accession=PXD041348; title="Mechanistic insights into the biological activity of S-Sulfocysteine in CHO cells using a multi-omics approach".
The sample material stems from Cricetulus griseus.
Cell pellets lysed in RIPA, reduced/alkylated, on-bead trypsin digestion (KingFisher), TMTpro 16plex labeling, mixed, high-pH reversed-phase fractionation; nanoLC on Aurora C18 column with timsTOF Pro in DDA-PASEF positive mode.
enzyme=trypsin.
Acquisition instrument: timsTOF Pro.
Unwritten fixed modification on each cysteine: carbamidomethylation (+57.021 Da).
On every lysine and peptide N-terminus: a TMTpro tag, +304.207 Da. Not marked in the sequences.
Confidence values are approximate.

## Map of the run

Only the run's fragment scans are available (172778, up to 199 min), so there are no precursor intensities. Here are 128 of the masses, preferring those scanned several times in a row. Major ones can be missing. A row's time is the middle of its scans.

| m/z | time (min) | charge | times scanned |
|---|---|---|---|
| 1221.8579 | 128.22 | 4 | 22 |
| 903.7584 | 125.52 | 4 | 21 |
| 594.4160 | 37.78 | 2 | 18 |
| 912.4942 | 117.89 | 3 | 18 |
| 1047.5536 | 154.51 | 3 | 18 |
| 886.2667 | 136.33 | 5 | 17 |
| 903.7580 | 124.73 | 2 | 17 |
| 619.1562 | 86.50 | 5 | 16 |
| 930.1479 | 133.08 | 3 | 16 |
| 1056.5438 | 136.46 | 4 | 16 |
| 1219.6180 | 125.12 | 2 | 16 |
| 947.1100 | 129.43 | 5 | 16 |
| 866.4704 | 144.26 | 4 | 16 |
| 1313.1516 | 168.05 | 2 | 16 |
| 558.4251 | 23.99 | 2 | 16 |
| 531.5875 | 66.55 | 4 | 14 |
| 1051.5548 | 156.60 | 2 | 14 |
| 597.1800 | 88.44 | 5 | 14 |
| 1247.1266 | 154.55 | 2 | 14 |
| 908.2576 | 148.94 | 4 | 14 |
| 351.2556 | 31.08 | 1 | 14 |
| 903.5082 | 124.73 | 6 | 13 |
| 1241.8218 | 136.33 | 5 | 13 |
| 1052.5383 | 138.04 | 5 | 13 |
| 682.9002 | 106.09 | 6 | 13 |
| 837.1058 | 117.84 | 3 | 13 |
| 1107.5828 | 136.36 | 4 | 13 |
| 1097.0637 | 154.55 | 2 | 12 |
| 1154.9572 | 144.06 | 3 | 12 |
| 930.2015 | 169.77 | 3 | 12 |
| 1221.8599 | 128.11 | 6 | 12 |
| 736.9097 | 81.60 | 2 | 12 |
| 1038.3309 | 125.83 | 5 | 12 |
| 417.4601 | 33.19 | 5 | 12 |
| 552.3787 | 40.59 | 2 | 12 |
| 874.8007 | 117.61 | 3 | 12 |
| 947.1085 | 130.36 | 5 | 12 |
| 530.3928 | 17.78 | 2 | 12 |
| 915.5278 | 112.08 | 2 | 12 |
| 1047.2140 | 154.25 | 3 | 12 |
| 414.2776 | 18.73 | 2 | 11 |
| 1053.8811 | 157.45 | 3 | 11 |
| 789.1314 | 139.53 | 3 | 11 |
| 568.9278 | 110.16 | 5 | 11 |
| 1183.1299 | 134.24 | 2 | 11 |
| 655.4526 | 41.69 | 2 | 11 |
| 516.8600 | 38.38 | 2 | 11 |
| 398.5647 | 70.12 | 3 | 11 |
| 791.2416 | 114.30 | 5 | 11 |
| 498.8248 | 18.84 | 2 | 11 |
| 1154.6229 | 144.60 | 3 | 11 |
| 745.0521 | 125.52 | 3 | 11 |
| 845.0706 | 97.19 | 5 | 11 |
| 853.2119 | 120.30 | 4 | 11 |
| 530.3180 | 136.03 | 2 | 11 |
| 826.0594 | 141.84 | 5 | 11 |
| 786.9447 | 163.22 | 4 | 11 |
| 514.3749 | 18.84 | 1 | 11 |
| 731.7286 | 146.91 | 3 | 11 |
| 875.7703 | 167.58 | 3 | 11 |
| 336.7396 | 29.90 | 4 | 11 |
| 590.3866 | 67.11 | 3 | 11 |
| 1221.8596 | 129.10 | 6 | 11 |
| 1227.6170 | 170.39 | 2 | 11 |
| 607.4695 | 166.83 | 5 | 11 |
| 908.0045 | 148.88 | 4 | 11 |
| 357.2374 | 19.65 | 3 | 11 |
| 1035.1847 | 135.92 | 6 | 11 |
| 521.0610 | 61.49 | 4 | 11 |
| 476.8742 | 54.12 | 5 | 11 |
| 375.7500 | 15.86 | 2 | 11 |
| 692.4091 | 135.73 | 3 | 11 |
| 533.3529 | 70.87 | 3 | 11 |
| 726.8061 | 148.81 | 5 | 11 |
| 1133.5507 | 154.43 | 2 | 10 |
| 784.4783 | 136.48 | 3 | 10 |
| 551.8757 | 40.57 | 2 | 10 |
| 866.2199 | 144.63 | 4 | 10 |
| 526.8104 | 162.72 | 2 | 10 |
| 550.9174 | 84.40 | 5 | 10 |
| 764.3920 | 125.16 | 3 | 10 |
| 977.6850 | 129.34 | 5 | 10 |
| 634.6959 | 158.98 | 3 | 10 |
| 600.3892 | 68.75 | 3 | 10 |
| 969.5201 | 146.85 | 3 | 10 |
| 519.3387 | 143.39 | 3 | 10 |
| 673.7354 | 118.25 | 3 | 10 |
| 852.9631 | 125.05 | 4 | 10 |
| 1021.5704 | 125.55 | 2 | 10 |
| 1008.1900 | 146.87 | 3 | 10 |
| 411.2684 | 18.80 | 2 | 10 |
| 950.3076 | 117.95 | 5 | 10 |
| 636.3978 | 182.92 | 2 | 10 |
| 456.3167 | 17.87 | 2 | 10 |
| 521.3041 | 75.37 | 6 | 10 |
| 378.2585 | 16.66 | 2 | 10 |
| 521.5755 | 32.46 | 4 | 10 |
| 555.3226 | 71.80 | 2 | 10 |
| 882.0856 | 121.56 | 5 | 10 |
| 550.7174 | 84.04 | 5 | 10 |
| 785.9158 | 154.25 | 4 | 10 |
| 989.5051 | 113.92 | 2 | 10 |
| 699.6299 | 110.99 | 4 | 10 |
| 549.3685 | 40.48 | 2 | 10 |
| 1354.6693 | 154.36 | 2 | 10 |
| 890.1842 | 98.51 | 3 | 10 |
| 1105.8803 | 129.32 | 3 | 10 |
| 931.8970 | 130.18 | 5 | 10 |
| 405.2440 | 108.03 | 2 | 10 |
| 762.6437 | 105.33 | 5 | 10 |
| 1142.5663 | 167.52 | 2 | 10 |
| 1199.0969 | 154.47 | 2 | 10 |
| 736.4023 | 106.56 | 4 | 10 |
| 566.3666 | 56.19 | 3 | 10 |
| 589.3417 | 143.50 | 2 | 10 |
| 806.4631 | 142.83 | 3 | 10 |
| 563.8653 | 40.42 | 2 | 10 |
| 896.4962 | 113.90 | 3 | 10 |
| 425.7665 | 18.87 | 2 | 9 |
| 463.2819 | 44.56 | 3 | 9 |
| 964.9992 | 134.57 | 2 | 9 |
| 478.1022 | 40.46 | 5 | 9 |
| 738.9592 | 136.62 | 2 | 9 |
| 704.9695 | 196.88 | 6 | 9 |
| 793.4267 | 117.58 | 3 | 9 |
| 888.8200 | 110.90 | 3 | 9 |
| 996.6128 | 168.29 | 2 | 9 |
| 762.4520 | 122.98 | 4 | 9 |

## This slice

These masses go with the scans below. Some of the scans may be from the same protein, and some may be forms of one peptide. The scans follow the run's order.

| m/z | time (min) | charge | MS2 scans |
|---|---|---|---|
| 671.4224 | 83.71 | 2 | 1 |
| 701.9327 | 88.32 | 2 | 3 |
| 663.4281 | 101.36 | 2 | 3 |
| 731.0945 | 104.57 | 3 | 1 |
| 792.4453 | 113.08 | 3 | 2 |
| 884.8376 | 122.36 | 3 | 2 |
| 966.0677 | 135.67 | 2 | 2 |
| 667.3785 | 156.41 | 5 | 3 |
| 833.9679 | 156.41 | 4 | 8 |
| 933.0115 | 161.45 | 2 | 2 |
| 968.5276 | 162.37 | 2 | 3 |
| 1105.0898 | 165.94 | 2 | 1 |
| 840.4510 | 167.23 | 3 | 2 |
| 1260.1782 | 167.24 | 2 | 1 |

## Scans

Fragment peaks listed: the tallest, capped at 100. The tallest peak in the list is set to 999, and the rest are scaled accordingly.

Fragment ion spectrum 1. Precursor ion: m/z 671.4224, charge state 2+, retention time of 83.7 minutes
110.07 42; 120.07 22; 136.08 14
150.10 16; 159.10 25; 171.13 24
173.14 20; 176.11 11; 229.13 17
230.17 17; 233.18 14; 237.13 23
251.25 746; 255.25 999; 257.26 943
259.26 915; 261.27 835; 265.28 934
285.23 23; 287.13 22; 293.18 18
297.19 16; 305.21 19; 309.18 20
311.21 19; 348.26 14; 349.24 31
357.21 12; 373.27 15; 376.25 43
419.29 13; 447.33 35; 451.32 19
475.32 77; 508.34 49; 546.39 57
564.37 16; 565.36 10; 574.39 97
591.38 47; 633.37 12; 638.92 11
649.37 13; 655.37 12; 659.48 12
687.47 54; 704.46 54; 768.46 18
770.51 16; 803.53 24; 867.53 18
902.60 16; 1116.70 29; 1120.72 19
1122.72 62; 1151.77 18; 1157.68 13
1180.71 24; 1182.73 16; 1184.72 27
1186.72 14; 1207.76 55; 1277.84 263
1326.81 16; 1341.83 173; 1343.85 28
Explained peaks:
| m/z | ion |
|---|---|
| 451.32 | y1 +K |
| 508.34 | y2 +G |
| 655.37 | y3 +M(+15.99) |
| 768.46 | y4 +L |
| 867.53 | y5 +V |
| 376.25 | b1 +A |
| 475.32 | b2 +V |
| 574.39 | b3 +V |
| 687.47 | b4 +L |
| 591.38 | y3-CH4SO |
| 704.46 | y4-CH4SO |
| 803.53 | y5-CH4SO |
| 902.60 | y6-CH4SO |
| 770.51 | b5-CH4SO |
| 348.26 | a1 |
| 447.33 | a2 |
| 546.39 | a3 |
| 659.48 | a4 |
| 1341.83 | p |
| 305.21 | intact tag |
Peptide candidates:
* AVVLM(+15.99)GK, 90%

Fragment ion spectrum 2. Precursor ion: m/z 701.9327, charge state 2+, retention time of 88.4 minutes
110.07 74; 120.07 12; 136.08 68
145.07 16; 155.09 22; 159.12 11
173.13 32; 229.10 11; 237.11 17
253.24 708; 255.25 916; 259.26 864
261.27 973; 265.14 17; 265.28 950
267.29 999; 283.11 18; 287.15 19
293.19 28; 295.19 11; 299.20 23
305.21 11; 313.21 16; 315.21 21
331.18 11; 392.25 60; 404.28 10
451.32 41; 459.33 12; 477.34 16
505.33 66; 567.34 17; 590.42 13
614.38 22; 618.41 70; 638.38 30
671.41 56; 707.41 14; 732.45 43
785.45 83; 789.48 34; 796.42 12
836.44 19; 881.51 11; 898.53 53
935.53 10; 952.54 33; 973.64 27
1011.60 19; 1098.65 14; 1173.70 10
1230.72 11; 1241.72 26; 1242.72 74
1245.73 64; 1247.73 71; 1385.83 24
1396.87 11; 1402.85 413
Explained peaks:
| m/z | ion |
|---|---|
| 451.32 | y1 +K |
| 614.38 | y2 +Y |
| 671.41 | y3 +G |
| 785.45 | y4 +N |
| 898.53 | y5 +I |
| 1011.60 | y6 +I |
| 392.25 | b1 +S |
| 505.33 | b2 +I |
| 618.41 | b3 +I |
| 732.45 | b4 +N |
| 789.48 | b5 +G |
| 952.54 | b6 +Y |
| 881.51 | y5-NH3 |
| 477.34 | a2 |
| 590.42 | a3 |
| 1402.85 | p |
| 136.08 | Imm-Y |
| 305.21 | intact tag |
Peptide candidates:
* SIINGYK, 90%

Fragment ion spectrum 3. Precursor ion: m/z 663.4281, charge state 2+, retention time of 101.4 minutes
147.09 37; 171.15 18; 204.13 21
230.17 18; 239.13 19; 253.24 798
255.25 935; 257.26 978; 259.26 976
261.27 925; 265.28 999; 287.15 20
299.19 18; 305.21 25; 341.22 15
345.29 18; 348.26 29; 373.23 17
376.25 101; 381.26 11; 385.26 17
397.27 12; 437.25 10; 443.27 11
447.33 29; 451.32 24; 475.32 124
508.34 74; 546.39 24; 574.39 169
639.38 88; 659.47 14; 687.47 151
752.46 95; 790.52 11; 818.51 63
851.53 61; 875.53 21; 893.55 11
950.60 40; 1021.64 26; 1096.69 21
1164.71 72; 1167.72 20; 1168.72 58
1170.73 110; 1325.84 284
Relative to scan 1, the neutral mass is about 15.99 Da lighter. Shared peaks include that scan's b1, b2, b3, b4, y1 and y2. Shifted by that mass: scan 1's y3 to 639.38, y4 to 752.46, y5 to 851.53.
Explained peaks:
| m/z | ion |
|---|---|
| 451.32 | y1 +K |
| 508.34 | y2 +G |
| 639.38 | y3 +M |
| 752.46 | y4 +L |
| 851.53 | y5 +V |
| 950.60 | y6 +V |
| 376.25 | b1 +A |
| 475.32 | b2 +V |
| 574.39 | b3 +V |
| 687.47 | b4 +L |
| 818.51 | b5 +M |
| 875.53 | b6 +G |
| 348.26 | a1 |
| 447.33 | a2 |
| 546.39 | a3 |
| 659.47 | a4 |
| 790.52 | a5 |
| 1325.84 | p |
| 305.21 | intact tag |
Peptide candidates:
* AVVLMGK, 90%

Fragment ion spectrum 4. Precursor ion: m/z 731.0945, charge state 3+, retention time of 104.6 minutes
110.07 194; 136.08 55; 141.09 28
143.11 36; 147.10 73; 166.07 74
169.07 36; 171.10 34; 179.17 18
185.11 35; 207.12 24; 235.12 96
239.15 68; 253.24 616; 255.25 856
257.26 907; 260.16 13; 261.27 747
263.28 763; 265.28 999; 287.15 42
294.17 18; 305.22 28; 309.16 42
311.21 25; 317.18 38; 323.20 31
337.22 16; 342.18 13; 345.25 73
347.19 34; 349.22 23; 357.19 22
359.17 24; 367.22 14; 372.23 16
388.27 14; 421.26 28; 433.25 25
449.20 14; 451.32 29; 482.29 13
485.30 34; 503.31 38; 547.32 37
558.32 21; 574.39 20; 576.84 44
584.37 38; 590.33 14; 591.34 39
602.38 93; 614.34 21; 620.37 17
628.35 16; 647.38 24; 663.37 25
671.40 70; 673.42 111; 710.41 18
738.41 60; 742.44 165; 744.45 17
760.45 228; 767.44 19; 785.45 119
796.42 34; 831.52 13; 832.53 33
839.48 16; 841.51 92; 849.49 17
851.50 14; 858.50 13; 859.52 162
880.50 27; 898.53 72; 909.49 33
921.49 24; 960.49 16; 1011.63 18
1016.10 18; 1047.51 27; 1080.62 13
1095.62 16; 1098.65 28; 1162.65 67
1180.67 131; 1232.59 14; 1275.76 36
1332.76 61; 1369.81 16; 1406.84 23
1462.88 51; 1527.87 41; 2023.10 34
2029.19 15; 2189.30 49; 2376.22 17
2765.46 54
Compared with scan 2, the neutral mass is about 788.41 Da heavier. The peaks in common include scan 2's y1, y3, y4 and y5. Moved by the same mass: scan 2's b1 to 1180.67 (b9 here), b3 to 1406.84 (b11 here).
Explained peaks:
| m/z | ion |
|---|---|
| 451.32 | y1 +K |
| 671.40 | y3 +GY |
| 785.45 | y4 +N |
| 898.53 | y5 +I |
| 1098.65 | y7 +SI |
| 1332.76 | y9 +PH |
| 503.31 | b2 +PT |
| 602.38 | b3 +V |
| 673.42 | b4 +A |
| 760.45 | b5 +S |
| 859.52 | b6 +V |
| 547.32 | b8(2+) +PH |
| 1180.67 | b9 +S |
| 647.38 | b10(2+) +I |
| 1406.84 | b11 +I |
| 485.30 | b2-H2O |
| 584.37 | b3-H2O |
| 742.44 | b5-H2O |
| 841.51 | b6-H2O |
| 1162.65 | b9-H2O |
| 574.39 | a3 |
| 831.52 | a6 |
| 110.07 | Imm-H |
| 136.08 | Imm-Y |
| 305.22 | intact tag |
Peptide candidates:
* PTVASVPHSIINGYK, 99%

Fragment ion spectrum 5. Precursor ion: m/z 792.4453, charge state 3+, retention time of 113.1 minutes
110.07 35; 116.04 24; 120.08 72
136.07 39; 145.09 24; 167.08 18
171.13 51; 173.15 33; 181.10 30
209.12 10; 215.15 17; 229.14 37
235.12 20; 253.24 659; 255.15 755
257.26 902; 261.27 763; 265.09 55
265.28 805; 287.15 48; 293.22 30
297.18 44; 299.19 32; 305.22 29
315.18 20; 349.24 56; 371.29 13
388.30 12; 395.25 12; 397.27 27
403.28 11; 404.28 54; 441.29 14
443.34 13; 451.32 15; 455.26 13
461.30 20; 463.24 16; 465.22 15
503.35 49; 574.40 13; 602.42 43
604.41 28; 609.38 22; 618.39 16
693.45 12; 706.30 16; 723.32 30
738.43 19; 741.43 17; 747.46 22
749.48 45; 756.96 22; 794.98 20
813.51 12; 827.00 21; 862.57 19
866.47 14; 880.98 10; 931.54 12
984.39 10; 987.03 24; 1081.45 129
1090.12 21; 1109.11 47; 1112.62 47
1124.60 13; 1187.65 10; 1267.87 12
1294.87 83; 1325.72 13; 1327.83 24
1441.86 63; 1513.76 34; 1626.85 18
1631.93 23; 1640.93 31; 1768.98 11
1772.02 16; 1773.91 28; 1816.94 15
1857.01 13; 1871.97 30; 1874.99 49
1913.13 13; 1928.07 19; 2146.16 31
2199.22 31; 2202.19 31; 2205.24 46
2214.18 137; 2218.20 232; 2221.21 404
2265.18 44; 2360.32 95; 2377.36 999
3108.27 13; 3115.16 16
Explained peaks:
| m/z | ion |
|---|---|
| 723.32 | y5 |
| 984.39 | y7 +TC |
| 1081.45 | y8 +P |
| 1513.76 | y9 +K |
| 1626.85 | y10 +I |
| 1773.91 | y11 +F |
| 404.28 | b1 +V |
| 503.35 | b2 +V |
| 602.42 | b3 +V |
| 749.48 | b4 +F |
| 862.57 | b5 +I |
| 1294.87 | b6 +K |
| 827.00 | b9(2+) +PTC |
| 1913.13 | b11 +PY |
| 706.30 | y5-NH3 |
| 120.08 | Imm-F |
| 136.07 | Imm-Y |
| 305.22 | intact tag |
Peptide candidates:
* VVVFIKPTCPYCQR, 90%

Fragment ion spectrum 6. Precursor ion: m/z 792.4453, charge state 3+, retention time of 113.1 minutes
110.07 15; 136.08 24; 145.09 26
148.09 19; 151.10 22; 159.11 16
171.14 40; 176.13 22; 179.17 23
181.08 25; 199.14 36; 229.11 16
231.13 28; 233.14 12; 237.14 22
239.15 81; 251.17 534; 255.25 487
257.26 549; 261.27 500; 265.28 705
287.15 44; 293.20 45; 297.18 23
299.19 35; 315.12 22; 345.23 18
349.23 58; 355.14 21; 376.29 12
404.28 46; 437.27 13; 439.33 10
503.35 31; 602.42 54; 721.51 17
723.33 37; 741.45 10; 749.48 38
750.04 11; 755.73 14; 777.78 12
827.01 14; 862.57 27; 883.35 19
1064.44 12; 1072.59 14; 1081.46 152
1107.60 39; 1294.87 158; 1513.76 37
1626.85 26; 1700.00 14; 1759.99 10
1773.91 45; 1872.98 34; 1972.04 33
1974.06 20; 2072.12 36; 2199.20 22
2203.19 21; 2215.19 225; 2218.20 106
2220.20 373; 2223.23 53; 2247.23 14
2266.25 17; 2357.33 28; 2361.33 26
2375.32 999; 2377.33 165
The same precursor as scan 5 and at about the same time. The peaks in common include that scan's b5, b6, b9(2+), y5, y8, y9, y10 and y11.
Explained peaks:
| m/z | ion |
|---|---|
| 723.33 | y5 |
| 883.35 | y6 +C |
| 1081.46 | y8 +PT |
| 1513.76 | y9 +K |
| 1626.85 | y10 +I |
| 1773.91 | y11 +F |
| 1872.98 | y12 +V |
| 1972.04 | y13 +V |
| 404.28 | b1 +V |
| 503.35 | b2 +V |
| 602.42 | b3 +V |
| 749.48 | b4 +F |
| 862.57 | b5 +I |
| 1294.87 | b6 +K |
| 827.01 | b9(2+) +PTC |
| 1064.44 | y8-NH3 |
| 376.29 | a1 |
| 2375.32 | p |
| 136.08 | Imm-Y |
Peptide candidates:
* VVVFIKPTCPYCQR, 90%

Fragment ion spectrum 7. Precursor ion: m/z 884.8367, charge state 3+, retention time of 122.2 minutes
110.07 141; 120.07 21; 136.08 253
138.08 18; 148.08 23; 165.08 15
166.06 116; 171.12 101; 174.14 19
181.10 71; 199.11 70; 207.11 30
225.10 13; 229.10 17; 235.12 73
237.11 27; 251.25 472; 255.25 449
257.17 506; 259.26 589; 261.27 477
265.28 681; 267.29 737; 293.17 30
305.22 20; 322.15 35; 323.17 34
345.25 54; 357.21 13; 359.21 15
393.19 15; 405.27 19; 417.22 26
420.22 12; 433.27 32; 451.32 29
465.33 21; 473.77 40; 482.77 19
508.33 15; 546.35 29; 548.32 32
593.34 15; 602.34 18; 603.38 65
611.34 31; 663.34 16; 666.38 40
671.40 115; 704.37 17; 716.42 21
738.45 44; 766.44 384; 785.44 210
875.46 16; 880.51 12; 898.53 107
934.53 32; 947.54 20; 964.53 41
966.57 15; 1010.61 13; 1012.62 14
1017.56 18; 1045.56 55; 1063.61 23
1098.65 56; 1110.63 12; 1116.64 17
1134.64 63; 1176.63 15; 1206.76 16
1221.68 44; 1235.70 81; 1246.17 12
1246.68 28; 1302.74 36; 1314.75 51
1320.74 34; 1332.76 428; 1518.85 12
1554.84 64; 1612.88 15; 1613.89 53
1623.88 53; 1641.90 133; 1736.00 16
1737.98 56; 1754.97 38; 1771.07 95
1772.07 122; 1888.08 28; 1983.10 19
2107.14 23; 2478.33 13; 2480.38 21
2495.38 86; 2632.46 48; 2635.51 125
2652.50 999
Against scan 4, the neutral mass is about 461.23 Da heavier. Shared peaks include scan 4's y1, y3, y4, y5, y7 and y9. Moved by the same mass: that scan's b2 to 964.53 (b6 here), b3 to 1063.61 (b7 here), b4 to 1134.64 (b8 here), b5 to 1221.68 (b9 here), b6 to 1320.74 (b10 here).
Explained peaks:
| m/z | ion |
|---|---|
| 451.32 | y1 +K |
| 671.40 | y3 +GY |
| 785.44 | y4 +N |
| 898.53 | y5 +I |
| 1098.65 | y7 +SI |
| 1235.70 | y8 +H |
| 1332.76 | y9 +P |
| 716.42 | y10(2+) +V |
| 1518.85 | y11 +S |
| 2107.14 | y17 |
| 1110.63 | y18(2+) +I |
| 433.27 | b1 +Q |
| 546.35 | b2 +I |
| 603.38 | b3 +G |
| 766.44 | b4 +Y |
| 964.53 | b6 +PT |
| 1063.61 | b7 +V |
| 1134.64 | b8 +A |
| 1221.68 | b9 +S |
| 1320.74 | b10 +V |
| 1554.84 | b12 +PH |
| 1641.90 | b13 +S |
| 1754.97 | b14 +I |
| 934.53 | b15(2+) +I |
| 1314.75 | y9-H2O |
| 1045.56 | y17-NH3(2+) |
| 1116.64 | b8-H2O |
| 1302.74 | b10-H2O |
| 1623.88 | b13-H2O |
| 405.27 | a1 |
| 738.45 | a4 |
| 1613.89 | a13 |
| 2652.50 | p |
| 548.32 | int PHSII |
| 110.07 | Imm-H |
| 136.08 | Imm-Y |
Peptide candidates:
* QIGYPTVASVPHSIINGYK, 99%

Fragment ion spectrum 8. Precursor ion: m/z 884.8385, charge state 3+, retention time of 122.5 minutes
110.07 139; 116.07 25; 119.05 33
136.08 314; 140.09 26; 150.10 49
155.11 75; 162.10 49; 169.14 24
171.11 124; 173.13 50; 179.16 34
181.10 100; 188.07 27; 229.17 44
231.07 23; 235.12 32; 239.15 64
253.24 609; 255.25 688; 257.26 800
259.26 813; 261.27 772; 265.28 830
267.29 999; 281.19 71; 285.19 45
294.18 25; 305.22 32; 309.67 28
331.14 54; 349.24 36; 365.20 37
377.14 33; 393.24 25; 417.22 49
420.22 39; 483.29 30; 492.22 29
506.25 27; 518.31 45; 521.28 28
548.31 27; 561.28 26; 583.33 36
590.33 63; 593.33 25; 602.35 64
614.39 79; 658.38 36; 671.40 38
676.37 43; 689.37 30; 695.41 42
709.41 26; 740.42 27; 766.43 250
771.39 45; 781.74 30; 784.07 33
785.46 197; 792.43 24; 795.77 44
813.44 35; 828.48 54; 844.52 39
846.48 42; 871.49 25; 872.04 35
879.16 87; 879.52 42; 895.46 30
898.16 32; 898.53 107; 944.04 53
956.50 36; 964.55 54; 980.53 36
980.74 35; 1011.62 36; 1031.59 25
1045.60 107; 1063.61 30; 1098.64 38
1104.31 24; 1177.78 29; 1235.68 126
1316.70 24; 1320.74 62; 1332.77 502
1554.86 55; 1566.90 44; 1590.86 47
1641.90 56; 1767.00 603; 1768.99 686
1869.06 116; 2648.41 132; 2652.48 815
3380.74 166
Same precursor as scan 7 and at about the same time. The peaks in common include scan 7's b10, b12, b13, y3, y4, y5, y7 and y9.
Explained peaks:
| m/z | ion |
|---|---|
| 614.39 | y2 +YK |
| 671.40 | y3 +G |
| 785.46 | y4 +N |
| 898.53 | y5 +I |
| 1011.62 | y6 +I |
| 1098.64 | y7 +S |
| 1332.77 | y9 +PH |
| 944.04 | y15(2+) |
| 766.43 | b4 |
| 964.55 | b6 +PT |
| 1063.61 | b7 +V |
| 1320.74 | b10 +ASV |
| 1554.86 | b12 +PH |
| 1641.90 | b13 +S |
| 658.38 | y9-NH3(2+) |
| 1869.06 | y15-H2O |
| 846.48 | b5-NH3 |
| 1045.60 | b7-H2O |
| 879.16 | p-NH3(3+) |
| 110.07 | Imm-H |
| 136.08 | Imm-Y |
| 305.22 | intact tag |
Peptide candidates:
* QIGYPTVASVPHSIINGYK, 99%

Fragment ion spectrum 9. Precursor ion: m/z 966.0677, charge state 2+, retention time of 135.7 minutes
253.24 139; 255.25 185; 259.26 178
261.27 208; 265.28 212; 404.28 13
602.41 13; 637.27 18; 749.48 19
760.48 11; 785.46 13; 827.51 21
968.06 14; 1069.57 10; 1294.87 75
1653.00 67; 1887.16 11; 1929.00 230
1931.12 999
Against scan 5, this peptide measures about 444.19 Da lighter. Recurring here: scan 5's b1, b3, b4 and b6. Shifted by that mass: that scan's y8 to 637.27 (y5 here), y9 to 1069.57 (y6 here).
Explained peaks:
| m/z | ion |
|---|---|
| 637.27 | y5 |
| 1069.57 | y6 +K |
| 404.28 | b1 +V |
| 602.41 | b3 +VV |
| 749.48 | b4 +F |
| 1294.87 | b6 +IK |
| 1653.00 | b9 +PTC |
| 1931.12 | p |
Peptide candidates:
* VVVFIKPTCPY, 90%

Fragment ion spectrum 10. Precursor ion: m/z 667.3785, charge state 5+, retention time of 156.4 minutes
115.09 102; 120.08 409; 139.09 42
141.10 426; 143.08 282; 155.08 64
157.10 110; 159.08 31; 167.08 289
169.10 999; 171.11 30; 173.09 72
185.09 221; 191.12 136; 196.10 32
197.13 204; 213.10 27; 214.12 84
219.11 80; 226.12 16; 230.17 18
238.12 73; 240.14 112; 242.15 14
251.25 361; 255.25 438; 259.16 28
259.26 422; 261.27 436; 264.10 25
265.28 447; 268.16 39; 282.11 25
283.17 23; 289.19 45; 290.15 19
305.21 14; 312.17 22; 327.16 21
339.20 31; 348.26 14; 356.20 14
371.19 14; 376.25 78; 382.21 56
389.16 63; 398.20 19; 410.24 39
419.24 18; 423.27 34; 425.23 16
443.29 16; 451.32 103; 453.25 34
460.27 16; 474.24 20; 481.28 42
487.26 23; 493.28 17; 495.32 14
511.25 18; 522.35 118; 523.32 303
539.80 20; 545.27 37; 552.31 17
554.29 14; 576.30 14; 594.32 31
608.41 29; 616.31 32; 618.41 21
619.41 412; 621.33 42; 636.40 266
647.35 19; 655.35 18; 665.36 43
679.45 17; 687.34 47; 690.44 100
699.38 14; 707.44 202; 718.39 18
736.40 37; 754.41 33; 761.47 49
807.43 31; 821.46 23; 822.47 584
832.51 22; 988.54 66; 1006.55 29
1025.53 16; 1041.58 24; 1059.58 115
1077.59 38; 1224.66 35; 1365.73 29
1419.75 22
Explained peaks:
| m/z | ion |
|---|---|
| 451.32 | y1 +K |
| 522.35 | y2 +A |
| 619.41 | y3 +P |
| 690.44 | y4 +A |
| 832.51 | y6 +AA |
| 376.25 | b1 +A |
| 523.32 | b2 +F |
| 636.40 | b3 +L |
| 707.44 | b4 +A |
| 822.47 | b5 +D |
| 1006.55 | b7 +PS |
| 1077.59 | b8 +A |
| 1224.66 | b9 +F |
| 988.54 | b7-H2O |
| 1059.58 | b8-H2O |
| 1419.75 | b12-H2O |
| 348.26 | a1 |
| 608.41 | a3 |
| 679.45 | a4 |
| 242.15 | int VAA |
| 268.16 | int APV |
| 339.20 | int AAPV |
| 382.21 | int PAAAA |
| 410.24 | int PVAAA |
| 545.27 | int PSAFAA |
| 120.08 | Imm-F |
| 305.21 | intact tag |
Peptide candidates:
* AFLADPSAFAAAAPVAAATTAAPAAAAAPAK, 90%

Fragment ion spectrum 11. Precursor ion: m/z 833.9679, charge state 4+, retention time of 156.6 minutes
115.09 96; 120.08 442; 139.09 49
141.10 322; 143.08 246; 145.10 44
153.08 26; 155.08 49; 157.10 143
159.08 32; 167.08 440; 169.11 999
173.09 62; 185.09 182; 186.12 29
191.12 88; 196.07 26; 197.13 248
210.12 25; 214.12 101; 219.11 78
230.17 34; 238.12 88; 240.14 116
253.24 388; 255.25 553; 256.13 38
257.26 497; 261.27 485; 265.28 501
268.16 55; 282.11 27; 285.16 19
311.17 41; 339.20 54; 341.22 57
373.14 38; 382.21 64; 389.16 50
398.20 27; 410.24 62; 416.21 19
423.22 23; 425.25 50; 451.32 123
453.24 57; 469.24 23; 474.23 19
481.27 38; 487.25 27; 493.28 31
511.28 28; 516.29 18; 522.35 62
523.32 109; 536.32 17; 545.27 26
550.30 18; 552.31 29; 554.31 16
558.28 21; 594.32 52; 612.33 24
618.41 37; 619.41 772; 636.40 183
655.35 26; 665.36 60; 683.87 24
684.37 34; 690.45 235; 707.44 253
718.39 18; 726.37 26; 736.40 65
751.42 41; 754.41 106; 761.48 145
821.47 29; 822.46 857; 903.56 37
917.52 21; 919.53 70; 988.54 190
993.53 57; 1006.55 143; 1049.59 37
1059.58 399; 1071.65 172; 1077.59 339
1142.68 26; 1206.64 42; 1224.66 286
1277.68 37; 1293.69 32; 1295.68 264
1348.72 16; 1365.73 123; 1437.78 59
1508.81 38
Same neutral mass as scan 10, at another charge and at about the same time. Recurring here: scan 10's b5, b7, b8, b9, y1, y2, y3 and y4.
Explained peaks:
| m/z | ion |
|---|---|
| 451.32 | y1 +K |
| 522.35 | y2 +A |
| 619.41 | y3 +P |
| 690.45 | y4 +A |
| 761.48 | y5 +A |
| 903.56 | y7 +AA |
| 1071.65 | y9 +PA |
| 536.32 | y9(2+) |
| 1142.68 | y10 +A |
| 523.32 | b2 +AF |
| 636.40 | b3 +L |
| 707.44 | b4 +A |
| 822.46 | b5 +D |
| 919.53 | b6 +P |
| 1006.55 | b7 +S |
| 1077.59 | b8 +A |
| 1224.66 | b9 +F |
| 1295.68 | b10 +A |
| 1437.78 | b12 +AA |
| 1508.81 | b13 +A |
| 988.54 | b7-H2O |
| 1059.58 | b8-H2O |
| 1206.64 | b9-H2O |
| 1277.68 | b10-H2O |
| 1348.72 | b11-H2O |
| 1049.59 | a8 |
| 145.10 | int AT-CO |
| 155.08 | int AT-H2O |
| 173.09 | int AT |
| 185.09 | int PS |
| 191.12 | int AF-CO |
| 214.12 | int AAA |
| 219.11 | int AF |
| 238.12 | int PSA-H2O |
| 256.13 | int PSA |
| 268.16 | int APV |
| 339.20 | int AAPV |
| 410.24 | int PVAAA |
| 453.24 | int PAAAAA |
| 474.23 | int PSAFA |
| 511.28 | int PVAAAT |
| 545.27 | int PSAFAA |
| 120.08 | Imm-F |
Peptide candidates:
* AFLADPSAFAAAAPVAAATTAAPAAAAAPAK, 99%

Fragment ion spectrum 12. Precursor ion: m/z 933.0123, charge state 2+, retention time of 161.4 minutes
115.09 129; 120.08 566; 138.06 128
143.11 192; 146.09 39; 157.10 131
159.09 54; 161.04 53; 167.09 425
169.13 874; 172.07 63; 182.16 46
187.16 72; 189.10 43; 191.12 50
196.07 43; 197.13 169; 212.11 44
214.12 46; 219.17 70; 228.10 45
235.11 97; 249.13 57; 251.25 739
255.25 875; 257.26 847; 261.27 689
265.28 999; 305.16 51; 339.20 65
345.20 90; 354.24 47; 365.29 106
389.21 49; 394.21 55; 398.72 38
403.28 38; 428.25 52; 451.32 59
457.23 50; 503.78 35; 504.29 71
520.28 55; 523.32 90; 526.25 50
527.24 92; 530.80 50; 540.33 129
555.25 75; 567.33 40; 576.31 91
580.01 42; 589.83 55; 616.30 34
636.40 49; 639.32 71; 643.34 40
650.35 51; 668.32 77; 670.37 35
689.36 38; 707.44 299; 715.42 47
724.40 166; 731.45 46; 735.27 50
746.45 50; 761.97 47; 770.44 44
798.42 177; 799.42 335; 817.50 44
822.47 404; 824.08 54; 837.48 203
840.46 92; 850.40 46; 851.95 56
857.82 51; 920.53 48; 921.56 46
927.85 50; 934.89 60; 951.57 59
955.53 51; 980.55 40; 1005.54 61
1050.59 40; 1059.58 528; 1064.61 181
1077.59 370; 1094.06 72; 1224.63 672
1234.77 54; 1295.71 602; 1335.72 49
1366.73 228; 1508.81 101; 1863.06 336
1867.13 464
Compared with scan 11, the neutral mass is about 1467.83 Da lighter. Shared peaks include that scan's b2, b3, b4, b5, b8, b10 and b13.
Explained peaks:
| m/z | ion |
|---|---|
| 428.25 | y5 |
| 523.32 | b2 +AF |
| 636.40 | b3 +L |
| 707.44 | b4 +A |
| 822.47 | b5 +D |
| 1077.59 | b8 +PSA |
| 1295.71 | b10 +FA |
| 1366.73 | b11 +A |
| 1508.81 | b13 +AA |
| 339.20 | y4-H2O |
| 1059.58 | b8-H2O |
| 120.08 | Imm-F |
Peptide candidates:
* AFLADPSAFAAAAPVAA, 99%

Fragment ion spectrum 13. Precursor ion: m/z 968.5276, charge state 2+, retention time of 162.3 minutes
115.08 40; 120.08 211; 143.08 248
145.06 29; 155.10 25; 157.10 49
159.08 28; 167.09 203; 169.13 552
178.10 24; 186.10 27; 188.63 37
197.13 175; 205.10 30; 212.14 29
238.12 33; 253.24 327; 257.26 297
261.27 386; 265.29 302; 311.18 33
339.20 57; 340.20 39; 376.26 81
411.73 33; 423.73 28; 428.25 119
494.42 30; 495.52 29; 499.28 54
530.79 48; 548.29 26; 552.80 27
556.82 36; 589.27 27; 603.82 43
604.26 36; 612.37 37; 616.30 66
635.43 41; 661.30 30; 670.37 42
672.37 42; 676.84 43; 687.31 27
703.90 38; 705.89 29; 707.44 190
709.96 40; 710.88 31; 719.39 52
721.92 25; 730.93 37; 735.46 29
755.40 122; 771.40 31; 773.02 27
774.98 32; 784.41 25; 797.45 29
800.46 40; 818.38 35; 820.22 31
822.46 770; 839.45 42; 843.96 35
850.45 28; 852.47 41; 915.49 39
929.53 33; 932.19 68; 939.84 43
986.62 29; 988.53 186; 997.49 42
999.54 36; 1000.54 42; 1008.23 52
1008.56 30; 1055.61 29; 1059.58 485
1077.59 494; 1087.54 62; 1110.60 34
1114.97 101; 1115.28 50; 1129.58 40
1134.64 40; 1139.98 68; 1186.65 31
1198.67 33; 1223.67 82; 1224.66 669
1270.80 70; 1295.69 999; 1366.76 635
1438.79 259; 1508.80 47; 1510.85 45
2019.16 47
Against scan 12, this peptide measures about 71.03 Da heavier. Shared peaks include scan 12's b4, b5, b8, b10 and b13. Moved by the same mass: that scan's y5 to 499.28 (y6 here).
Explained peaks:
| m/z | ion |
|---|---|
| 428.25 | y5 |
| 499.28 | y6 +A |
| 376.26 | b1 +A |
| 707.44 | b4 +FLA |
| 822.46 | b5 +D |
| 1077.59 | b8 +PSA |
| 1224.66 | b9 +F |
| 1295.69 | b10 +A |
| 1508.80 | b13 +AAA |
| 143.08 | y2-H2O |
| 999.54 | y12-H2O |
| 988.53 | b7-H2O |
| 1059.58 | b8-H2O |
| 169.13 | int PV-CO |
| 197.13 | int PV |
| 339.20 | int AAPV |
| 120.08 | Imm-F |
| 1000.54 | y12-H2O isotope |
Peptide candidates:
* AFLADPSAFAAAAPVAAA, 85%
* none of these, 15%

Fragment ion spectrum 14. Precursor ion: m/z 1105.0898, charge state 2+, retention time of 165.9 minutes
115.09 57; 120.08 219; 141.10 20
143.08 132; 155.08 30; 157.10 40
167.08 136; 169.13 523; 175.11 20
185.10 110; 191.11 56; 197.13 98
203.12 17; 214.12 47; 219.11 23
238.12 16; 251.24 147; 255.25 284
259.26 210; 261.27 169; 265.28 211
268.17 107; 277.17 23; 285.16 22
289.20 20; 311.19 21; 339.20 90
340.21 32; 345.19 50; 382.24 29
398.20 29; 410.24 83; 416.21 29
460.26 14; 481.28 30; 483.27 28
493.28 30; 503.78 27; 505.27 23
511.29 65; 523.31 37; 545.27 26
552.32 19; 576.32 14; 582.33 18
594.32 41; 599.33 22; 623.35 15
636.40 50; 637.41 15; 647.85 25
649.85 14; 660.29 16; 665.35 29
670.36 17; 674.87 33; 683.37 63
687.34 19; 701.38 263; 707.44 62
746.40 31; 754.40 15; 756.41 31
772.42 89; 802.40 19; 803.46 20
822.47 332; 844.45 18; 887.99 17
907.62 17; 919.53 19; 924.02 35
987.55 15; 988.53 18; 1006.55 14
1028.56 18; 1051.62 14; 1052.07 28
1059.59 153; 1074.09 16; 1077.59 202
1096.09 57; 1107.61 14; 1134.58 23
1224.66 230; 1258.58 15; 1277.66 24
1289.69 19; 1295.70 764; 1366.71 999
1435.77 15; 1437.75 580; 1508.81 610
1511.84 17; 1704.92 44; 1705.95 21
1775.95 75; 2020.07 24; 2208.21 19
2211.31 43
Against scan 13, the neutral mass is about 273.12 Da heavier. Shared peaks include that scan's b4, b5, b8, b9, b10 and b13. Moved by the same mass: that scan's y5 to 701.38 (y8 here), y6 to 772.42 (y9 here).
Explained peaks:
| m/z | ion |
|---|---|
| 505.27 | y6 |
| 701.38 | y8 +PV |
| 772.42 | y9 +A |
| 523.31 | b2 +AF |
| 636.40 | b3 +L |
| 707.44 | b4 +A |
| 822.47 | b5 +D |
| 919.53 | b6 +P |
| 1006.55 | b7 +S |
| 1077.59 | b8 +A |
| 1224.66 | b9 +F |
| 1295.70 | b10 +A |
| 1366.71 | b11 +A |
| 1437.75 | b12 +A |
| 1508.81 | b13 +A |
| 1704.92 | b15 +PV |
| 1775.95 | b16 +A |
| 416.21 | y5-H2O |
| 683.37 | y8-H2O |
| 754.40 | y9-H2O |
| 988.53 | b7-H2O |
| 1059.59 | b8-H2O |
| 1277.66 | b10-H2O |
| 1096.09 | p-H2O(2+) |
| 197.13 | int PV |
| 214.12 | int AAA |
| 219.11 | int AF |
| 268.17 | int APV |
| 339.20 | int AAPV |
| 410.24 | int PVAAA |
| 511.29 | int PVAAAT |
| 545.27 | int PSAFAA |
| 120.08 | Imm-F |
Peptide candidates:
* AFLADPSAFAAAAPVAAATTA, 99%

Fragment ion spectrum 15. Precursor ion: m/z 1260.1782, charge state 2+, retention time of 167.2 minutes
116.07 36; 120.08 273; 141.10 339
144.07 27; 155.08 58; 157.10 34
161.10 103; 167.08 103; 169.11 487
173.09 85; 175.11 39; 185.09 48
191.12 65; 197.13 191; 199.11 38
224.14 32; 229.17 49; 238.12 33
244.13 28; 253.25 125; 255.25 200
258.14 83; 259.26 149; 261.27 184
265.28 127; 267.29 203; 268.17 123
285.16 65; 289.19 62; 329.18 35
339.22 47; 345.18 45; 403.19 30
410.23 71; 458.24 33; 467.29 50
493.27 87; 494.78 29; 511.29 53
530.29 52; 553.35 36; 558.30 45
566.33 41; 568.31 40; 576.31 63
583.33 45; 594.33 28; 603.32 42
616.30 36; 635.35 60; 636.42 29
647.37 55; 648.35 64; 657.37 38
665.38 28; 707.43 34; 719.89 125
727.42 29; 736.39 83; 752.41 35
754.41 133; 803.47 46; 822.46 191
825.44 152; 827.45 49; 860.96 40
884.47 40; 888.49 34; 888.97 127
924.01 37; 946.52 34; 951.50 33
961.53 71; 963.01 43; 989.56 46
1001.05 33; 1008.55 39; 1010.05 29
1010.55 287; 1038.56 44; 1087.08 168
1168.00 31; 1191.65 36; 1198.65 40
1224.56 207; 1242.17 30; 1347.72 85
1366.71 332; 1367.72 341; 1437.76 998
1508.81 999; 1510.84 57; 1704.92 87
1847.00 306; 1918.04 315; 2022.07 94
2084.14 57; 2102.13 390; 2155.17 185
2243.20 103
Compared with scan 14, the neutral mass is about 310.18 Da heavier. The peaks in common include scan 14's b4, b5, b11, b12, b13 and b15.
Explained peaks:
| m/z | ion |
|---|---|
| 258.14 | y3 +PAA |
| 329.18 | y4 +A |
| 707.43 | b4 |
| 822.46 | b5 +D |
| 1366.71 | b11 |
| 1437.76 | b12 +A |
| 1508.81 | b13 +A |
| 1704.92 | b15 +PV |
| 1847.00 | b17 +AA |
| 1918.04 | b18 +A |
| 2102.13 | b20-H2O |
| 244.13 | int AAT |
| 268.17 | int APV |
| 285.16 | int AAAA |
| 345.18 | int AATT |
| 511.29 | int PVAAAT |
| 120.08 | Imm-F |
| 1367.72 | b11 isotope |
Peptide candidates:
* AFLADPSAFAAAAPVAAATTAAPAA, 75%
* none of these, 25%

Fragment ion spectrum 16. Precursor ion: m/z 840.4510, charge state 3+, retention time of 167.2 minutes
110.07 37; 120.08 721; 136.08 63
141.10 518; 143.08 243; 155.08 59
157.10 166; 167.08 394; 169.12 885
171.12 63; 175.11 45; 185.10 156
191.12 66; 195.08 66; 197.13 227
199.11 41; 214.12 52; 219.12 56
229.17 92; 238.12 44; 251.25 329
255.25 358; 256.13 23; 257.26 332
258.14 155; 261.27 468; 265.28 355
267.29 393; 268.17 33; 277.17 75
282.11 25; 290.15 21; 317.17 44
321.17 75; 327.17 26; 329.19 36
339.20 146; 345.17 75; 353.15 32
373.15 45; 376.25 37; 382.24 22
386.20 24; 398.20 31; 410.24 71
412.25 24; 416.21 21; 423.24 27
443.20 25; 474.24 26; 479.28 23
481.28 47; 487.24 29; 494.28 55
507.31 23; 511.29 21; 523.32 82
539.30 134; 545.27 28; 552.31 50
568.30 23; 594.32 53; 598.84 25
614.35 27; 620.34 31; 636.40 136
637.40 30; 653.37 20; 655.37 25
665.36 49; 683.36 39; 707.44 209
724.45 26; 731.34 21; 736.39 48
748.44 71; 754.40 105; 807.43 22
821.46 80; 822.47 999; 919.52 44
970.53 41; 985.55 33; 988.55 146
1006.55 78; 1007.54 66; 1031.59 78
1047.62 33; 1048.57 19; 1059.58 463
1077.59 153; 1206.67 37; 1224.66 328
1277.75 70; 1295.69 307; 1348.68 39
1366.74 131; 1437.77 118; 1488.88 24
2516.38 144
Relative to scan 14, this peptide measures about 310.17 Da heavier. The peaks in common include scan 14's b5, b6, b7, b8, b9, b10, b11 and b12.
Explained peaks:
| m/z | ion |
|---|---|
| 258.14 | y3 +PAA |
| 329.19 | y4 +A |
| 376.25 | b1 +A |
| 523.32 | b2 +F |
| 636.40 | b3 +L |
| 707.44 | b4 +A |
| 822.47 | b5 +D |
| 919.52 | b6 +P |
| 1006.55 | b7 +S |
| 1077.59 | b8 +A |
| 1224.66 | b9 +F |
| 1295.69 | b10 +A |
| 1366.74 | b11 +A |
| 1437.77 | b12 +A |
| 143.08 | y2-H2O |
| 988.55 | b7-H2O |
| 1059.58 | b8-H2O |
| 214.12 | int AAA |
| 238.12 | int PSA-H2O |
| 256.13 | int PSA |
| 268.17 | int APV |
| 290.15 | int AFA |
| 339.20 | int AAPV |
| 410.24 | int PVAAA |
| 474.24 | int PSAFA |
| 120.08 | Imm-F |
Peptide candidates:
* AFLADPSAFAAAAPVAAATTAAPAA, 99%

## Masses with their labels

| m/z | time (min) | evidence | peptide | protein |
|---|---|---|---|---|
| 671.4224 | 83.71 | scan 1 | AVVLM(+15.99)GK | a variant or close relative of Translational activator GCN1-like protein (A0A061I4X0) |
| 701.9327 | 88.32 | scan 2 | SIINGYK | Translational activator GCN1-like protein (A0A061I4X0) |
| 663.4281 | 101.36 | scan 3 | AVVLMGK | a variant or close relative of Translational activator GCN1-like protein (A0A061I4X0) |
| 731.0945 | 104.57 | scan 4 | PTVASVPHSIINGYK | Translational activator GCN1-like protein (A0A061I4X0) |
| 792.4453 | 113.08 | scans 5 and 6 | VVVFIKPTCPYCQR | Glrx |
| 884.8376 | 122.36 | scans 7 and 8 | QIGYPTVASVPHSIINGYK | Translational activator GCN1-like protein (A0A061I4X0) |
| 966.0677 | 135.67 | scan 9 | VVVFIKPTCPY | Glrx |
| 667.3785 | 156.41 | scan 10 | AFLADPSAFAAAAPVAAATTAAPAAAAAPAK | Translational activator GCN1-like protein (A0A061I4X0) |
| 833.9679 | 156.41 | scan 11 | AFLADPSAFAAAAPVAAATTAAPAAAAAPAK | Translational activator GCN1-like protein (A0A061I4X0) |
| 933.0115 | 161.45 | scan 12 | AFLADPSAFAAAAPVAA | Translational activator GCN1-like protein (A0A061I4X0) |
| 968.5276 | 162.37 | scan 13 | AFLADPSAFAAAAPVAAA | Translational activator GCN1-like protein (A0A061I4X0) |
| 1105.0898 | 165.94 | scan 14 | AFLADPSAFAAAAPVAAATTA | Translational activator GCN1-like protein (A0A061I4X0) |
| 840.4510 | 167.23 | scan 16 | AFLADPSAFAAAAPVAAATTAAPAA | Translational activator GCN1-like protein (A0A061I4X0) |
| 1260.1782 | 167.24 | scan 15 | AFLADPSAFAAAAPVAAATTAAPAA (uncertain) | Translational activator GCN1-like protein (A0A061I4X0), if the peptide is right |

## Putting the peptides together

- Scans 1, 2, 3, 4, 7, 8, 10, 11, 12, 13, 14 and 16: 9 peptides of Translational activator GCN1-like protein (H671_4g13390, A0A061I4X0) or of its close relatives. Scan 15 may belong here too.
- Scans 5, 6 and 9: 2 peptides of Glutaredoxin-1 (Glrx, G3H756). These scans cover residues 15-28 of its 106 residues.